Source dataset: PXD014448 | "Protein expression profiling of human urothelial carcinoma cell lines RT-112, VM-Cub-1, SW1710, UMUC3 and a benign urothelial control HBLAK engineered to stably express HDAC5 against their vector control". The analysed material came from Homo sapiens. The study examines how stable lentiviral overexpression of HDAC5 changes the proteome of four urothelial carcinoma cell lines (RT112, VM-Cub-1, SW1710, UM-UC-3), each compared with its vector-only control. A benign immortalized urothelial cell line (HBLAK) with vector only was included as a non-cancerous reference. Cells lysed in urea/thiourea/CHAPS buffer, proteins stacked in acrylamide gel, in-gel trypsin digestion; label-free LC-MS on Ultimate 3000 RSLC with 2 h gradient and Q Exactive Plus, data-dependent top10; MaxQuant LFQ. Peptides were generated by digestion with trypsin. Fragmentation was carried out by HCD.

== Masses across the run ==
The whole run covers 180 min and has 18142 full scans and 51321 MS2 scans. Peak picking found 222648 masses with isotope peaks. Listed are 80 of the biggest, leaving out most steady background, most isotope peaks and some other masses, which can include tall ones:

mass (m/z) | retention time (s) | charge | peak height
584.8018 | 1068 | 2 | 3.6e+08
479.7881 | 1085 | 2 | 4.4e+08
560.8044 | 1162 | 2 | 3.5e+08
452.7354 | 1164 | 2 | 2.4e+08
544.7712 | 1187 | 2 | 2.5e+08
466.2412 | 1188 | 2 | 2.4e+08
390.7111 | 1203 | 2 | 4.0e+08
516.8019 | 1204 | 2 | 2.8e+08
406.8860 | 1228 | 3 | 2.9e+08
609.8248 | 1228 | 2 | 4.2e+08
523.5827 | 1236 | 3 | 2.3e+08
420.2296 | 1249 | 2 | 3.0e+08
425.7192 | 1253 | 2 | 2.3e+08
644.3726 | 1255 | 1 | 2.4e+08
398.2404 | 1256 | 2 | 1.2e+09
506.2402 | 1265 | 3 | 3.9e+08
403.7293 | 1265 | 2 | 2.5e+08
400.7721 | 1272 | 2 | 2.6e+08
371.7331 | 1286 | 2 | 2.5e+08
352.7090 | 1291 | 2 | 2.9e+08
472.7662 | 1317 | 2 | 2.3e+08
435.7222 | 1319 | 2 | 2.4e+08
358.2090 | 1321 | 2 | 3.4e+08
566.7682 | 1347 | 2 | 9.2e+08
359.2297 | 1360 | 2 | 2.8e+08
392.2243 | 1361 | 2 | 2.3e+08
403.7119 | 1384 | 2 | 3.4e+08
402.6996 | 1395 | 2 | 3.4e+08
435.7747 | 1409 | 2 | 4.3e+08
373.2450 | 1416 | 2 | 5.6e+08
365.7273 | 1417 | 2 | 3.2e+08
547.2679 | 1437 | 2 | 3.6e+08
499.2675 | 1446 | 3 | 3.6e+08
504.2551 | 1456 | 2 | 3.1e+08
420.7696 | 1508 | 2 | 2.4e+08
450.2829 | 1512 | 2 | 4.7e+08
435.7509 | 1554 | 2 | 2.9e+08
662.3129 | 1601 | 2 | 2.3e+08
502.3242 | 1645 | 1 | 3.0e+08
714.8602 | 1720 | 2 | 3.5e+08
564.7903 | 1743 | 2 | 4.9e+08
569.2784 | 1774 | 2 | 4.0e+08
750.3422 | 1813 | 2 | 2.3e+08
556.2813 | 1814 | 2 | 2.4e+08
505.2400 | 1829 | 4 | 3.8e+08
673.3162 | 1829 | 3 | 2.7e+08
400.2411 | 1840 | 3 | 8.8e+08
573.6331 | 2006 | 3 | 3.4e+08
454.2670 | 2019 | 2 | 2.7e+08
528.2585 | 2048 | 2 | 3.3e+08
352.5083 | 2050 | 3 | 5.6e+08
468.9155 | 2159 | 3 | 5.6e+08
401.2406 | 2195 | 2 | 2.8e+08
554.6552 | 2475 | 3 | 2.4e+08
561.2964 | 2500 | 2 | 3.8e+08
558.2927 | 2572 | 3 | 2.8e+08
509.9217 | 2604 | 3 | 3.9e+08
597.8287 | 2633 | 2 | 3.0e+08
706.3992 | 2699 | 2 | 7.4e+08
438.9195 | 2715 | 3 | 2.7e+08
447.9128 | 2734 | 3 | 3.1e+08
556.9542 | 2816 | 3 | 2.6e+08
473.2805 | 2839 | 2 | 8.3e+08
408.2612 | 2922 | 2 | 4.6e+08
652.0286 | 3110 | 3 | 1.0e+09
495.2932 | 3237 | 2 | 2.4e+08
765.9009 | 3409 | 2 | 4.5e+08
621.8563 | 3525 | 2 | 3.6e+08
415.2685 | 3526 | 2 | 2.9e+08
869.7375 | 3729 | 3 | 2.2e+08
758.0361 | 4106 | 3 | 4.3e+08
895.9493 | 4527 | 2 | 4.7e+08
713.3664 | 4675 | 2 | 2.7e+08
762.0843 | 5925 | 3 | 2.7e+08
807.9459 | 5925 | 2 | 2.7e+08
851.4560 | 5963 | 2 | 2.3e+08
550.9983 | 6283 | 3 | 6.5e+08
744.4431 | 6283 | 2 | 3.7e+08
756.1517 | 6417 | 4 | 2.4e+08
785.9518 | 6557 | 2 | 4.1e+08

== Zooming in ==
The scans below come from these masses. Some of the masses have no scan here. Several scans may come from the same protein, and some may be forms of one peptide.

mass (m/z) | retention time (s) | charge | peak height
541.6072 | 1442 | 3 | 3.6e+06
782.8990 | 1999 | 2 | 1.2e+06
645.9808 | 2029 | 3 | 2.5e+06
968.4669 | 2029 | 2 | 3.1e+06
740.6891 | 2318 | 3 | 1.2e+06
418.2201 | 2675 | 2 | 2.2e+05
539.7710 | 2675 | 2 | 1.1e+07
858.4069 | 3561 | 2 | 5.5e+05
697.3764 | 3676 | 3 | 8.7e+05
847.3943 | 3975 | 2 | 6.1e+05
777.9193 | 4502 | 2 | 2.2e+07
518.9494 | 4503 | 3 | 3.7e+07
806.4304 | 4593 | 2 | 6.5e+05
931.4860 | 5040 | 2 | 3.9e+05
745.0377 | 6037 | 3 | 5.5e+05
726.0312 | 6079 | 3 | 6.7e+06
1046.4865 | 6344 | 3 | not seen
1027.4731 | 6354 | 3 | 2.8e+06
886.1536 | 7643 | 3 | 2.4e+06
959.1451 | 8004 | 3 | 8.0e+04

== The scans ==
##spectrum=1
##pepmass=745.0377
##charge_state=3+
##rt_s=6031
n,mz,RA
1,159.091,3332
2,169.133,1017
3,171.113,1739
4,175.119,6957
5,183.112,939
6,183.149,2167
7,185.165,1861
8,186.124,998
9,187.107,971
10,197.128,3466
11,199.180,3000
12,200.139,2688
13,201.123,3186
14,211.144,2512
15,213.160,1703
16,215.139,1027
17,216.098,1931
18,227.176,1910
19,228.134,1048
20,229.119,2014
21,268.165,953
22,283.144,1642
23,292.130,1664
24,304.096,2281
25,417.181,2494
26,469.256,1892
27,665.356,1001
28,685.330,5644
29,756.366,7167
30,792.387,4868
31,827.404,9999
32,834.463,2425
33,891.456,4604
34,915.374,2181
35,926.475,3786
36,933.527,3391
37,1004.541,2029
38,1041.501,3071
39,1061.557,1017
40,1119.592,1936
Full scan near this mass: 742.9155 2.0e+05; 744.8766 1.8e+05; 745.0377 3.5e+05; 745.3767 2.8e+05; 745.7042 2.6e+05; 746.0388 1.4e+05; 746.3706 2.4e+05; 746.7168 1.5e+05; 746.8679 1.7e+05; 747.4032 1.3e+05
Peptide matches:
  AGYTDK[+57.0215]VVIGMDVAASEFFR, weak, 50%
  [+57.0215]-AGYTDKVVIGMDVAASEFFR, very weak, 15%
  AGYTD[+57.0215]KVVIGMDVAASEFFR, very weak, 5%
The site of the modification is ambiguous.
Source protein: Alpha-enolase (ENO1, P06733), if the peptide is right
Annotation under the best match: 827.404 -> y7, 756.366 -> y6, 175.119 -> y1, 685.330 -> y5, 792.387 -> b7, 891.456 -> b8, 926.475 -> y8, 1041.501 -> y9, 417.181 -> internal IGMD, 304.096 -> internal GMD, 1004.541 -> b9, 469.256 -> y3, 185.165 -> internal VI-CO, 171.113 -> internal IG, 213.160 -> internal VI, 292.130 -> b3, 1061.557 -> b10

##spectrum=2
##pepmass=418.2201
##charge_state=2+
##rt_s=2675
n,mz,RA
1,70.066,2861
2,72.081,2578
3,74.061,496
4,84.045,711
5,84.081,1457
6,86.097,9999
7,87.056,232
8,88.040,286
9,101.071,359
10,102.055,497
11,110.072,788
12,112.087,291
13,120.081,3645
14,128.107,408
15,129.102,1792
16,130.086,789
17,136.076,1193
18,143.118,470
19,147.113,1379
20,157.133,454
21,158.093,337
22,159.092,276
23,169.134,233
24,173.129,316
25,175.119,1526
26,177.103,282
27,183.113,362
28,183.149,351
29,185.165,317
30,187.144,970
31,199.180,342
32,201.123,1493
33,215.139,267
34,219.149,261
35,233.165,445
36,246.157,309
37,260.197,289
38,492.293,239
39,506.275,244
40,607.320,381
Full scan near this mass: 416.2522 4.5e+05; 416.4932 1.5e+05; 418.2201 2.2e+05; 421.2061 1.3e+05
Peptide matches:
  DLDVFAR, moderate, 75%
Source protein: Methenyltetrahydrofolate synthase domain-containing protein (MTHFSD, Q2M296), if the peptide is right
Annotation: 86.097 -> L/I immonium, 120.081 -> F immonium, 72.081 -> V immonium, 175.119 -> y1, 201.123 -> a2, 607.320 -> y5, 158.093 -> y1-NH3, 246.157 -> y2, 112.087 -> R-NH3 immonium, 88.040 -> a1, 492.293 -> y4

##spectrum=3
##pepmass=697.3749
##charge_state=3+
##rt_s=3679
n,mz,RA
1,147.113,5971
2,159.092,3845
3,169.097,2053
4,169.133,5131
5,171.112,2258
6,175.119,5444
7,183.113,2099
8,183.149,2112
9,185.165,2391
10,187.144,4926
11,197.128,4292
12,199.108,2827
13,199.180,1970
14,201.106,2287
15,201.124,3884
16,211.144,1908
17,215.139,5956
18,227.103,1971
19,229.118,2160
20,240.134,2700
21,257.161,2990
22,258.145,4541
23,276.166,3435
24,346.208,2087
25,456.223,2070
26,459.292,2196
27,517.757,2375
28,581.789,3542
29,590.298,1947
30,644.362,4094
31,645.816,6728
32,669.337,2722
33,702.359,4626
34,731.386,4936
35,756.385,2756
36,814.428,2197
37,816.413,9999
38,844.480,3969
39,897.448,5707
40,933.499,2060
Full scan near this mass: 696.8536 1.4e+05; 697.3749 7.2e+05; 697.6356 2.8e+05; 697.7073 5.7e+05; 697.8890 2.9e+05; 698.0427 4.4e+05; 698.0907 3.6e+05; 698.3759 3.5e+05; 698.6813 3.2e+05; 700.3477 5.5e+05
Peptide matches:
  M[+15.9949]VLAAAGGVE[-18.0106]HQQLLDLAQK, very weak, 35%
Source protein: Cytochrome b-c1 complex subunit 1, mitochondrial (UQCRC1, P31930), if the peptide is right
Annotation: 816.413 -> b16++, 645.816 -> b13++, 147.113 -> y1, 897.448 -> b10, 702.359 -> b14++, 258.145 -> y2-NH3, 581.789 -> b12++, 257.161 -> y2-H2O, 669.337 -> b8-H2O, 517.757 -> b11++, 459.292 -> y4, 183.113 -> b2-CH4SO, 346.208 -> y3

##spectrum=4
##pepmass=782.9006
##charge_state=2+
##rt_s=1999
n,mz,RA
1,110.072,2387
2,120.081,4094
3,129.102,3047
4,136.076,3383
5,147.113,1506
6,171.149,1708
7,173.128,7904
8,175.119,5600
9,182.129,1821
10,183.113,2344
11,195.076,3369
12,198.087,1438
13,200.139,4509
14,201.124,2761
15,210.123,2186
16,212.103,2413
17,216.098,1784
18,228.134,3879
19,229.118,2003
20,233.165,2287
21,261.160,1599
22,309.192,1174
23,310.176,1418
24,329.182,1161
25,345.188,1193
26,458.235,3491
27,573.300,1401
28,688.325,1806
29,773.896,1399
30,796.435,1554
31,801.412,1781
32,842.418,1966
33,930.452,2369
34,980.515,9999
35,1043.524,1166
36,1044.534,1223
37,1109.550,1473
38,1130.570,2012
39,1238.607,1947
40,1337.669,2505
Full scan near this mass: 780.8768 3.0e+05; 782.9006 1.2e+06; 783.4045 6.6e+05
Peptide matches:
  QVVEEPSPQLPADR, very strong, 99%
Source protein: Dual specificity mitogen-activated protein kinase kinase 3 (MAP2K3, P46734)
Annotation: 980.515 -> y9, 175.119 -> y1, 200.139 -> a2, 228.134 -> b2, 458.235 -> y4, 1337.669 -> y12, 210.123 -> b2-H2O, 1238.607 -> y11, 796.435 -> y7, 1109.550 -> y10, 310.176 -> b3-NH3, 773.896 -> prec-H2O++, 309.192 -> b3-H2O

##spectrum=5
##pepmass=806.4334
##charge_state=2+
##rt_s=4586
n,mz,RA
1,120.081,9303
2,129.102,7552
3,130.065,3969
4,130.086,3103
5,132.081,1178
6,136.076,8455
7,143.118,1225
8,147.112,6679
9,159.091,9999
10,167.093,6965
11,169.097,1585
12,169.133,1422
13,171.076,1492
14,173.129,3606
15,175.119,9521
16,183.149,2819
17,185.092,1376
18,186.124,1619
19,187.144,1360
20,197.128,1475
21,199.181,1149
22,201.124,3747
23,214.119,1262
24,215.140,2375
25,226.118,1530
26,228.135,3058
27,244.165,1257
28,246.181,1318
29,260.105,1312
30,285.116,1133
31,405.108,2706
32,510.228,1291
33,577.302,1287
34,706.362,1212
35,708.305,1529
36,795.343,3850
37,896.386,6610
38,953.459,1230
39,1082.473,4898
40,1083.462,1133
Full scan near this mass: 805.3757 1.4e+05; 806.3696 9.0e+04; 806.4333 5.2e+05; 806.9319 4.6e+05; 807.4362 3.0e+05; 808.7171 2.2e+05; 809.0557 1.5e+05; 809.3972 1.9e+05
Peptide matches:
  SLH[+57.0215]DALC[+57.0215]VLAQTVK, very weak, 35%
Source protein: T-complex protein 1 subunit beta (CCT2, P78371), if the peptide is right
Annotation: 129.102 -> y1-H2O, 147.112 -> y1, 201.124 -> b2, 173.129 -> a2, 130.086 -> y1-NH3, 246.181 -> y2, 510.228 -> b4, 953.459 -> b8, 706.362 -> y12++

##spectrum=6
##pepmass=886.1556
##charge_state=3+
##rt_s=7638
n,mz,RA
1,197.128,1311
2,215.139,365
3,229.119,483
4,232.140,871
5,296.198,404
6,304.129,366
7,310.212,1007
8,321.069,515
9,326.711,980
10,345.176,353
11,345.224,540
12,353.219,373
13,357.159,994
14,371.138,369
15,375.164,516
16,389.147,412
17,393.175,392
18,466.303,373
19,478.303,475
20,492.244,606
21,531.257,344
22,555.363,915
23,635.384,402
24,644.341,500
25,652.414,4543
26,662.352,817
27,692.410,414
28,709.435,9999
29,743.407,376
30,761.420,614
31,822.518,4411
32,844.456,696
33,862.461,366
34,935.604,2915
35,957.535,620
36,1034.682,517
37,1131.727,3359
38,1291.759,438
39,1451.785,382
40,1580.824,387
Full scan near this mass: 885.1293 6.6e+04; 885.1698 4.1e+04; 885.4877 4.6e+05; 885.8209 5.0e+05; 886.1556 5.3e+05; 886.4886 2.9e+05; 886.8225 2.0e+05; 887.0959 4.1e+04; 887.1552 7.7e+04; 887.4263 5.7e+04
Peptide matches: no reliable match

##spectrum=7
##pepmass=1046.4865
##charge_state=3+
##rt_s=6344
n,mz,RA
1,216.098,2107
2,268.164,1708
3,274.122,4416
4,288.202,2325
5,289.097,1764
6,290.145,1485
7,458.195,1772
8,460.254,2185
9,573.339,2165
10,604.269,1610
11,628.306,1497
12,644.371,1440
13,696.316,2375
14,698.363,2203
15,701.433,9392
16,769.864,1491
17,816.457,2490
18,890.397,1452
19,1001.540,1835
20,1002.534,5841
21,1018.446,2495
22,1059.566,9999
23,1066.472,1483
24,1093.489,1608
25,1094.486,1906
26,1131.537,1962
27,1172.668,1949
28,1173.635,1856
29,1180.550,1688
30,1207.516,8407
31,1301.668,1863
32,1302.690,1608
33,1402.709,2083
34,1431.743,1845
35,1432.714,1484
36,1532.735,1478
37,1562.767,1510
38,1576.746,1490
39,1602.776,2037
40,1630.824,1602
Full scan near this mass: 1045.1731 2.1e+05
Peptide matches:
  LC[+57.0215]QSFQTFSIC[+57.0215]YAETGLLGAH[+57.0215]FVC[+57.0215]DR, weak, 40%
Source protein: Cytochrome b-c1 complex subunit 1, mitochondrial (UQCRC1, P31930), if the peptide is right
Annotation: 274.122 -> b2, 1018.446 -> y8, 696.316 -> y5, 1402.709 -> y12, 1602.776 -> y14, 1131.537 -> y9, 290.145 -> y2, 890.397 -> y6

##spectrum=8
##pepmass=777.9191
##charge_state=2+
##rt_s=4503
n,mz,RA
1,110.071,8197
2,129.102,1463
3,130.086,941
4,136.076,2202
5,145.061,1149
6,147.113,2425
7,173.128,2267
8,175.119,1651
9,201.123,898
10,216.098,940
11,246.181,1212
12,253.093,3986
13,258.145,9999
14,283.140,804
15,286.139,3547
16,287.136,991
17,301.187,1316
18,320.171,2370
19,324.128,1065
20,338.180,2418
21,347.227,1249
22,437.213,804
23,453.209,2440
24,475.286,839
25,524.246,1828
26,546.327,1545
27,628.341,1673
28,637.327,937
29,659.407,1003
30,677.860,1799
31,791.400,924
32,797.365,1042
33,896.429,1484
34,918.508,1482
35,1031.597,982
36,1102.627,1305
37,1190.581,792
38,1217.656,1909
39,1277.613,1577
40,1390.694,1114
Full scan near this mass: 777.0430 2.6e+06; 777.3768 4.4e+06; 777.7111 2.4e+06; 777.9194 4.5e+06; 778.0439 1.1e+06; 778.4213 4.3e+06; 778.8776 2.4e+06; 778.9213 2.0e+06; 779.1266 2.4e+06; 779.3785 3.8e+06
Peptide matches:
  SLHDALC[+57.0215]VLAQTVK, very strong, 99%
Source protein: T-complex protein 1 subunit beta (CCT2, P78371)
Annotation: 110.071 -> H immonium, 253.093 -> internal HD, 453.209 -> b4, 147.113 -> y1, 338.180 -> b3, 320.171 -> b3-H2O, 173.128 -> a2, 1217.656 -> y11, 524.246 -> b5, 677.860 -> y12++, 546.327 -> y5, 896.429 -> b8, 918.508 -> y8, 129.102 -> y1-H2O, 1102.627 -> y10, 347.227 -> y3, 246.181 -> y2, 324.128 -> internal HDA, 797.365 -> b7, 659.407 -> y6, 1031.597 -> y9, 130.086 -> y1-NH3, 637.327 -> b6, 201.123 -> b2, 475.286 -> y4, 437.213 -> internal LHDA

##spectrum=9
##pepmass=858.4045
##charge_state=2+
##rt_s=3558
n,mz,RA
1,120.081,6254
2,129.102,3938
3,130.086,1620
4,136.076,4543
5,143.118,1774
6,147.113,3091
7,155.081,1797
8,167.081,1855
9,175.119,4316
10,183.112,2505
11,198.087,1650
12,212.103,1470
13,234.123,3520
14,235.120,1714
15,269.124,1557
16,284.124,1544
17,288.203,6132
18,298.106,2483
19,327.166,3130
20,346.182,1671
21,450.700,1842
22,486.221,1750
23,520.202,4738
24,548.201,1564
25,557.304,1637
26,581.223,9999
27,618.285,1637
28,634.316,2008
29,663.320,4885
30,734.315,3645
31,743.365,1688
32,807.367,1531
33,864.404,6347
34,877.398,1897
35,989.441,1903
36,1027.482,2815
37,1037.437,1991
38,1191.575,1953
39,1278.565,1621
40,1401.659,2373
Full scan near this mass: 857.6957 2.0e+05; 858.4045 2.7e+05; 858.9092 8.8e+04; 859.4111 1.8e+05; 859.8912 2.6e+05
Peptide matches:
  ASGVTC[+57.0215]LYFVEEGQR, strong, 90%
Source protein: tRNA (uracil-5-)-methyltransferase homolog A (TRMT2A, Q8IZ69)
Annotation: 120.081 -> F immonium, 136.076 -> Y immonium, 175.119 -> y1, 1027.482 -> y8, 1401.659 -> y11, 198.087 -> b3-H2O, 618.285 -> y5

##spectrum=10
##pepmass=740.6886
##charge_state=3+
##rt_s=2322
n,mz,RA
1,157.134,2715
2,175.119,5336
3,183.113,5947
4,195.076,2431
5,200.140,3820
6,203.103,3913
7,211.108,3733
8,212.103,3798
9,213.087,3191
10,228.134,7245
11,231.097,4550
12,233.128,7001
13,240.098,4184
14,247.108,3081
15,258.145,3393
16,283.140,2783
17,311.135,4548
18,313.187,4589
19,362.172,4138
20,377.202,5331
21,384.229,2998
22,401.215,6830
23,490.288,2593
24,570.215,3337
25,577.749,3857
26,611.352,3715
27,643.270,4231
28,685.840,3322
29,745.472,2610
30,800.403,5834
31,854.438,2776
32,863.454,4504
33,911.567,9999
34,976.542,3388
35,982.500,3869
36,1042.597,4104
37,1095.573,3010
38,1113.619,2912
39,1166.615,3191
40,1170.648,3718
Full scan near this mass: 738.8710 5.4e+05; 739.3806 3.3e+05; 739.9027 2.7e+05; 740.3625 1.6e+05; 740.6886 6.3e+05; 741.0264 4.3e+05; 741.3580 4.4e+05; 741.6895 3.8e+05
Peptide matches: unidentified

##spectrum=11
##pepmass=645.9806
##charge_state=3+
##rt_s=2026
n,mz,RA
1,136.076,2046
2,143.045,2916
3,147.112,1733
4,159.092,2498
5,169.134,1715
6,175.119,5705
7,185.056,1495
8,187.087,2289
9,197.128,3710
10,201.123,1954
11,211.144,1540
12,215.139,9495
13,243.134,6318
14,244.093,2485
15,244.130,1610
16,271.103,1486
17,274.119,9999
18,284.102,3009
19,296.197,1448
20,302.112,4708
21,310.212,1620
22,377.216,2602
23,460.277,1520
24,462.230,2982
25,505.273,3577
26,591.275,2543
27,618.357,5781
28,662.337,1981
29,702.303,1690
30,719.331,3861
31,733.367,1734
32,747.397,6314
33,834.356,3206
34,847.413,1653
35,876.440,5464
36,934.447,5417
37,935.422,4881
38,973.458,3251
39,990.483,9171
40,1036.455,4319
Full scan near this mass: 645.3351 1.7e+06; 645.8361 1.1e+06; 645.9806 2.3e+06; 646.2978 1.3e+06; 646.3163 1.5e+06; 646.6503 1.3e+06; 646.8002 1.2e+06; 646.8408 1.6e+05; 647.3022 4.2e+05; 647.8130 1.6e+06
Peptide matches:
  GSSGVGLTAAVTTDQETGER, strong, 90%
Source protein: DNA replication licensing factor MCM3 (MCM3, P25205)
Annotation: 175.119 -> y1, 935.422 -> y8, 1036.455 -> y9, 719.331 -> y6, 834.356 -> y7, 462.230 -> y4, 591.275 -> y5, 702.303 -> y6-NH3, 244.130 -> internal SGV, 271.103 -> b4-H2O
Another precursor seems to contribute: DWNEELQTTR/2 at m/z 646.30, with 302.112 -> b2, 377.216 -> y3, 505.273 -> y4, 618.357 -> y5, 747.397 -> y6, 876.440 -> y7, 990.483 -> y8

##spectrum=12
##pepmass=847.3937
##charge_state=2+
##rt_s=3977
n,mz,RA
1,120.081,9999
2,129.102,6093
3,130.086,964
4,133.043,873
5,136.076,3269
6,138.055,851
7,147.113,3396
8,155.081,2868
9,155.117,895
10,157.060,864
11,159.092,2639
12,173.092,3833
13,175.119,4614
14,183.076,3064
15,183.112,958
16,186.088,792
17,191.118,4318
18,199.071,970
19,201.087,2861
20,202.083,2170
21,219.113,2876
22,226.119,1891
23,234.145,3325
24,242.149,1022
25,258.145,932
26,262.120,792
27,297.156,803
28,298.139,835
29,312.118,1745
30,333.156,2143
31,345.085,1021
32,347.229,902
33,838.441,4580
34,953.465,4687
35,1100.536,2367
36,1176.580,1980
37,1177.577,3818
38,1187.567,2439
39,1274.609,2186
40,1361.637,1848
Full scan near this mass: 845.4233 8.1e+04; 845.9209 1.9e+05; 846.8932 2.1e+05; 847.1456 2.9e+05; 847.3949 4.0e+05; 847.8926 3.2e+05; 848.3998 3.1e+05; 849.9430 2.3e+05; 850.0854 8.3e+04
Peptide matches:
  AFNSSSFN[+0.9840]SNTFLTR, very strong, 99%
Source protein: Ran GTPase-activating protein 1 (RANGAP1, P46060)
Annotation: 120.081 -> F immonium, 953.465 -> y8, 175.119 -> y1, 838.441 -> y7, 191.118 -> a2, 219.113 -> b2, 1187.567 -> y10, 1100.536 -> y9, 1274.609 -> y11, 202.083 -> internal NS, 333.156 -> b3, 1361.637 -> y12, 262.120 -> internal FN

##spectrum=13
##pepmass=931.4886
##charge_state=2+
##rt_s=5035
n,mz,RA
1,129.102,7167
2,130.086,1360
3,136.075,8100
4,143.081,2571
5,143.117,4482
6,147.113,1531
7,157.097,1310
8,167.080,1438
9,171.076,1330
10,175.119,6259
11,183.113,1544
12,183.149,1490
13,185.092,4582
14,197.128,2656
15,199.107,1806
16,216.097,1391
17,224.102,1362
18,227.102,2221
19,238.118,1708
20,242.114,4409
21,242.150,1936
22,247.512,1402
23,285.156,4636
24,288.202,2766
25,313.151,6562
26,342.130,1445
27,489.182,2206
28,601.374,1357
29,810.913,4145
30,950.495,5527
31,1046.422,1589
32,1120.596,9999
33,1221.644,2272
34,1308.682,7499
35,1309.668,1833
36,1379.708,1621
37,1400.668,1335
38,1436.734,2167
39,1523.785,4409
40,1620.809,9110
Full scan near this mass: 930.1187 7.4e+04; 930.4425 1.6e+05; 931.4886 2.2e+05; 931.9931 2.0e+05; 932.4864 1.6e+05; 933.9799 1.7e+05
Peptide matches:
  AAVPSGASTGIYE[+57.0215]ALELR, moderate, 70%
Source protein: Alpha-enolase (ENO1, P06733) (or a close relative), if the peptide is right
Annotation: 1120.596 -> y9, 1620.809 -> y15, 136.075 -> Y immonium, 1308.682 -> y11, 313.151 -> internal PSGA, 175.119 -> y1, 950.495 -> y7, 185.092 -> internal PS, 242.114 -> internal PSG, 1523.785 -> y14, 810.913 -> y15++, 288.202 -> y2, 197.128 -> internal VP, 143.081 -> b2, 1221.644 -> y10, 1436.734 -> y13, 242.150 -> b3, 1379.708 -> y12, 167.080 -> internal PS-H2O, 216.097 -> internal SGA, 224.102 -> internal PSG-H2O, 601.374 -> y5, 157.097 -> internal PS-CO

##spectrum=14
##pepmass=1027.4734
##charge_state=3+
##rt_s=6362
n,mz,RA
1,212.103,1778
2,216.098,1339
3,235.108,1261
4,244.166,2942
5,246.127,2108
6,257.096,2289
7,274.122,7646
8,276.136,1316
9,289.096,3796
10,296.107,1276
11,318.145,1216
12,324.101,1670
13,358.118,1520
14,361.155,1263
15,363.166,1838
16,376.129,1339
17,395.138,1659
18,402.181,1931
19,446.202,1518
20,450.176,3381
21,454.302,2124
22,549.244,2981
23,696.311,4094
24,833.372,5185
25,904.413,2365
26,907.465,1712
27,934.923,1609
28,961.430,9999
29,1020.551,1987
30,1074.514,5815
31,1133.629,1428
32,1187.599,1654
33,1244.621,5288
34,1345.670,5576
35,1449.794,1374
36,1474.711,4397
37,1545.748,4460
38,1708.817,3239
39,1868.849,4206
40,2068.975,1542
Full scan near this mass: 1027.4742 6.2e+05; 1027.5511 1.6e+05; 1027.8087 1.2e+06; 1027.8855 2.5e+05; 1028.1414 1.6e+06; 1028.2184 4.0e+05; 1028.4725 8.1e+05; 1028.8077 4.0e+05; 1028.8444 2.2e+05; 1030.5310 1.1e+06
Peptide matches:
  LC[+57.0215]QSFQTFSIC[+57.0215]YAETGLLGAHFVC[+57.0215]DR, very strong, 99%
Source protein: Cytochrome b-c1 complex subunit 1, mitochondrial (UQCRC1, P31930)
Annotation: 961.430 -> y8, 274.122 -> b2, 1074.514 -> y9, 1345.670 -> y12, 1244.621 -> y11, 833.372 -> y6, 1545.748 -> y14, 1474.711 -> y13, 1868.849 -> y16, 696.311 -> y5, 289.096 -> internal C[+57.0215]Q, 450.176 -> y3, 1708.817 -> y15, 549.244 -> y4, 904.413 -> y7, 246.127 -> a2, 402.181 -> b3, 363.166 -> internal QSF, 324.101 -> internal C[+57.0215]Y, 395.138 -> internal C[+57.0215]YA, 1187.599 -> y10, 934.923 -> y16++, 2068.975 -> y18, 358.118 -> internal C[+57.0215]QS-H2O, 216.098 -> internal QS, 376.129 -> internal C[+57.0215]QS, 276.136 -> internal FQ, 296.107 -> internal C[+57.0215]Y-CO, 361.155 -> internal SIC[+57.0215], 235.108 -> internal SF

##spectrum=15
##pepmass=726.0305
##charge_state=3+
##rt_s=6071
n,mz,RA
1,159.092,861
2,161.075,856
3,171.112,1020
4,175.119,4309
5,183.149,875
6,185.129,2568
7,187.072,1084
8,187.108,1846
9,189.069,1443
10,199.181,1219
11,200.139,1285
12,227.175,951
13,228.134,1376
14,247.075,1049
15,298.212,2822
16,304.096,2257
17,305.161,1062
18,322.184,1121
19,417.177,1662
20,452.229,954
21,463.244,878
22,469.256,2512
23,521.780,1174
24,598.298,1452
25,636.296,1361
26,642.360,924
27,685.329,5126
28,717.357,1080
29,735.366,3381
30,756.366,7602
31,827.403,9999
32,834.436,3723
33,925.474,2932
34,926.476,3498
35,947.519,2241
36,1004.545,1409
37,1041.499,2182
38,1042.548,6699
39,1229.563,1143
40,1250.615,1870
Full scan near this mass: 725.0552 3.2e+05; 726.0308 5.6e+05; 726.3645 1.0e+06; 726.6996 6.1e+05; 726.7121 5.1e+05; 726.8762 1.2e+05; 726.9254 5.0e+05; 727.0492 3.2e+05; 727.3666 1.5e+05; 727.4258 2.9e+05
Peptide matches:
  AGYTDKVVIGMDVAASEFFR, very strong, 99%
Source protein: Alpha-enolase (ENO1, P06733)
Annotation: 827.403 -> y7, 756.366 -> y6, 685.329 -> y5, 175.119 -> y1, 834.436 -> b8, 926.476 -> y8, 735.366 -> b7, 469.256 -> y3, 304.096 -> internal GMD, 947.519 -> b9, 1041.499 -> y9, 1250.615 -> b12, 417.177 -> internal IGMD, 598.298 -> y4, 189.069 -> internal GM, 1004.545 -> b10, 636.296 -> b6, 1229.563 -> y11, 322.184 -> y2, 717.357 -> b7-H2O, 305.161 -> y2-NH3, 247.075 -> internal MD, 171.112 -> internal IG, 452.229 -> y3-NH3, 161.075 -> internal GM-CO

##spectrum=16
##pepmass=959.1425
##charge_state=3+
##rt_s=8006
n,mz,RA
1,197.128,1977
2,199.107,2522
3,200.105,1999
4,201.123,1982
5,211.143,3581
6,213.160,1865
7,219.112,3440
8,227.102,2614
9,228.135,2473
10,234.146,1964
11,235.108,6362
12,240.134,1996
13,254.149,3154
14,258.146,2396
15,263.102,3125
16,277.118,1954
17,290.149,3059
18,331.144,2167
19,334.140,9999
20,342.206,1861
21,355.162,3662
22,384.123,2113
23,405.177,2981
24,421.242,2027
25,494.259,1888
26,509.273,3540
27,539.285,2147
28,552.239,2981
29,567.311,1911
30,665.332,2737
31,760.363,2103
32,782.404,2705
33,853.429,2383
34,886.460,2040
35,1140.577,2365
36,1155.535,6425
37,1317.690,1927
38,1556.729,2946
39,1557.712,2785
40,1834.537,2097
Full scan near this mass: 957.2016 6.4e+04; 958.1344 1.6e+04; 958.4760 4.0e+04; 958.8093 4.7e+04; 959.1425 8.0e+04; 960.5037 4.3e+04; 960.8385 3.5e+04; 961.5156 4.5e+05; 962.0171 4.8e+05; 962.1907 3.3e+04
Peptide matches:
  DFAAFLLPEQALAC[+57.0215]GLFEEQQAFEK selected as M+3, strong, 85%
Source protein: GON-4-like protein (GON4L, Q3T8J9)
Annotation: 334.140 -> b3, 1155.535 -> y9, 235.108 -> a2, 355.162 -> internal PEQ, 263.102 -> b2, 290.149 -> internal FAA, 405.177 -> b4, 552.239 -> b5, 1556.729 -> y13, 665.332 -> b6, 258.146 -> y2-H2O, 331.144 -> internal C[+57.0215]GL, 539.285 -> internal PEQAL, 494.259 -> y4

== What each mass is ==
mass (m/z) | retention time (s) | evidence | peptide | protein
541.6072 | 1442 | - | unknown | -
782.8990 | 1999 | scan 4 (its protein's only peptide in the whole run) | QVVEEPSPQLPADR | MAP2K3 (rests on one peptide)
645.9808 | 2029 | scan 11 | GSSGVGLTAAVTTDQETGER | MCM3
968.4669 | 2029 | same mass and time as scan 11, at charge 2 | GSSGVGLTAAVTTDQETGER | MCM3
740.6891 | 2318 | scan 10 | unknown | -
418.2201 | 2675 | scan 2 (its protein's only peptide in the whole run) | DLDVFAR (uncertain) | MTHFSD, if the peptide is right (rests on one peptide)
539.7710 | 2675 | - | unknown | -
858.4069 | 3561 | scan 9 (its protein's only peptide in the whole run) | ASGVTC[+57.0215]LYFVEEGQR | TRMT2A (rests on one peptide)
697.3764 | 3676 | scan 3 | M[+15.9949]VLAAAGGVE[-18.0106]HQQLLDLAQK (only a guess) | UQCRC1, if the peptide is right
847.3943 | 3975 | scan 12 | AFNSSSFN[+0.9840]SNTFLTR | RANGAP1
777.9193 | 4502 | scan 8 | SLHDALC[+57.0215]VLAQTVK | CCT2
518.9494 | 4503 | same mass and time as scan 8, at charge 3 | SLHDALC[+57.0215]VLAQTVK | CCT2
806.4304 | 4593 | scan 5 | SLH[+57.0215]DALC[+57.0215]VLAQTVK (only a guess) | CCT2, if the peptide is right
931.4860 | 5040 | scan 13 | AAVPSGASTGIYE[+57.0215]ALELR (uncertain) | ENO1 (or a close relative), if the peptide is right
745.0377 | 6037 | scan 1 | AGYTDK[+57.0215]VVIGMDVAASEFFR (uncertain) | ENO1, if the peptide is right
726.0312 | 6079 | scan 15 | AGYTDKVVIGMDVAASEFFR | ENO1
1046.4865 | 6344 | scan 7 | LC[+57.0215]QSFQTFSIC[+57.0215]YAETGLLGAH[+57.0215]FVC[+57.0215]DR (only a guess) | UQCRC1, if the peptide is right
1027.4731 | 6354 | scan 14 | LC[+57.0215]QSFQTFSIC[+57.0215]YAETGLLGAHFVC[+57.0215]DR | UQCRC1
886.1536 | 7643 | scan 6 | unknown | -
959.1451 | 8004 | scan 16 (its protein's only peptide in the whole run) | DFAAFLLPEQALAC[+57.0215]GLFEEQQAFEK selected as M+3 | GON4L (rests on one peptide)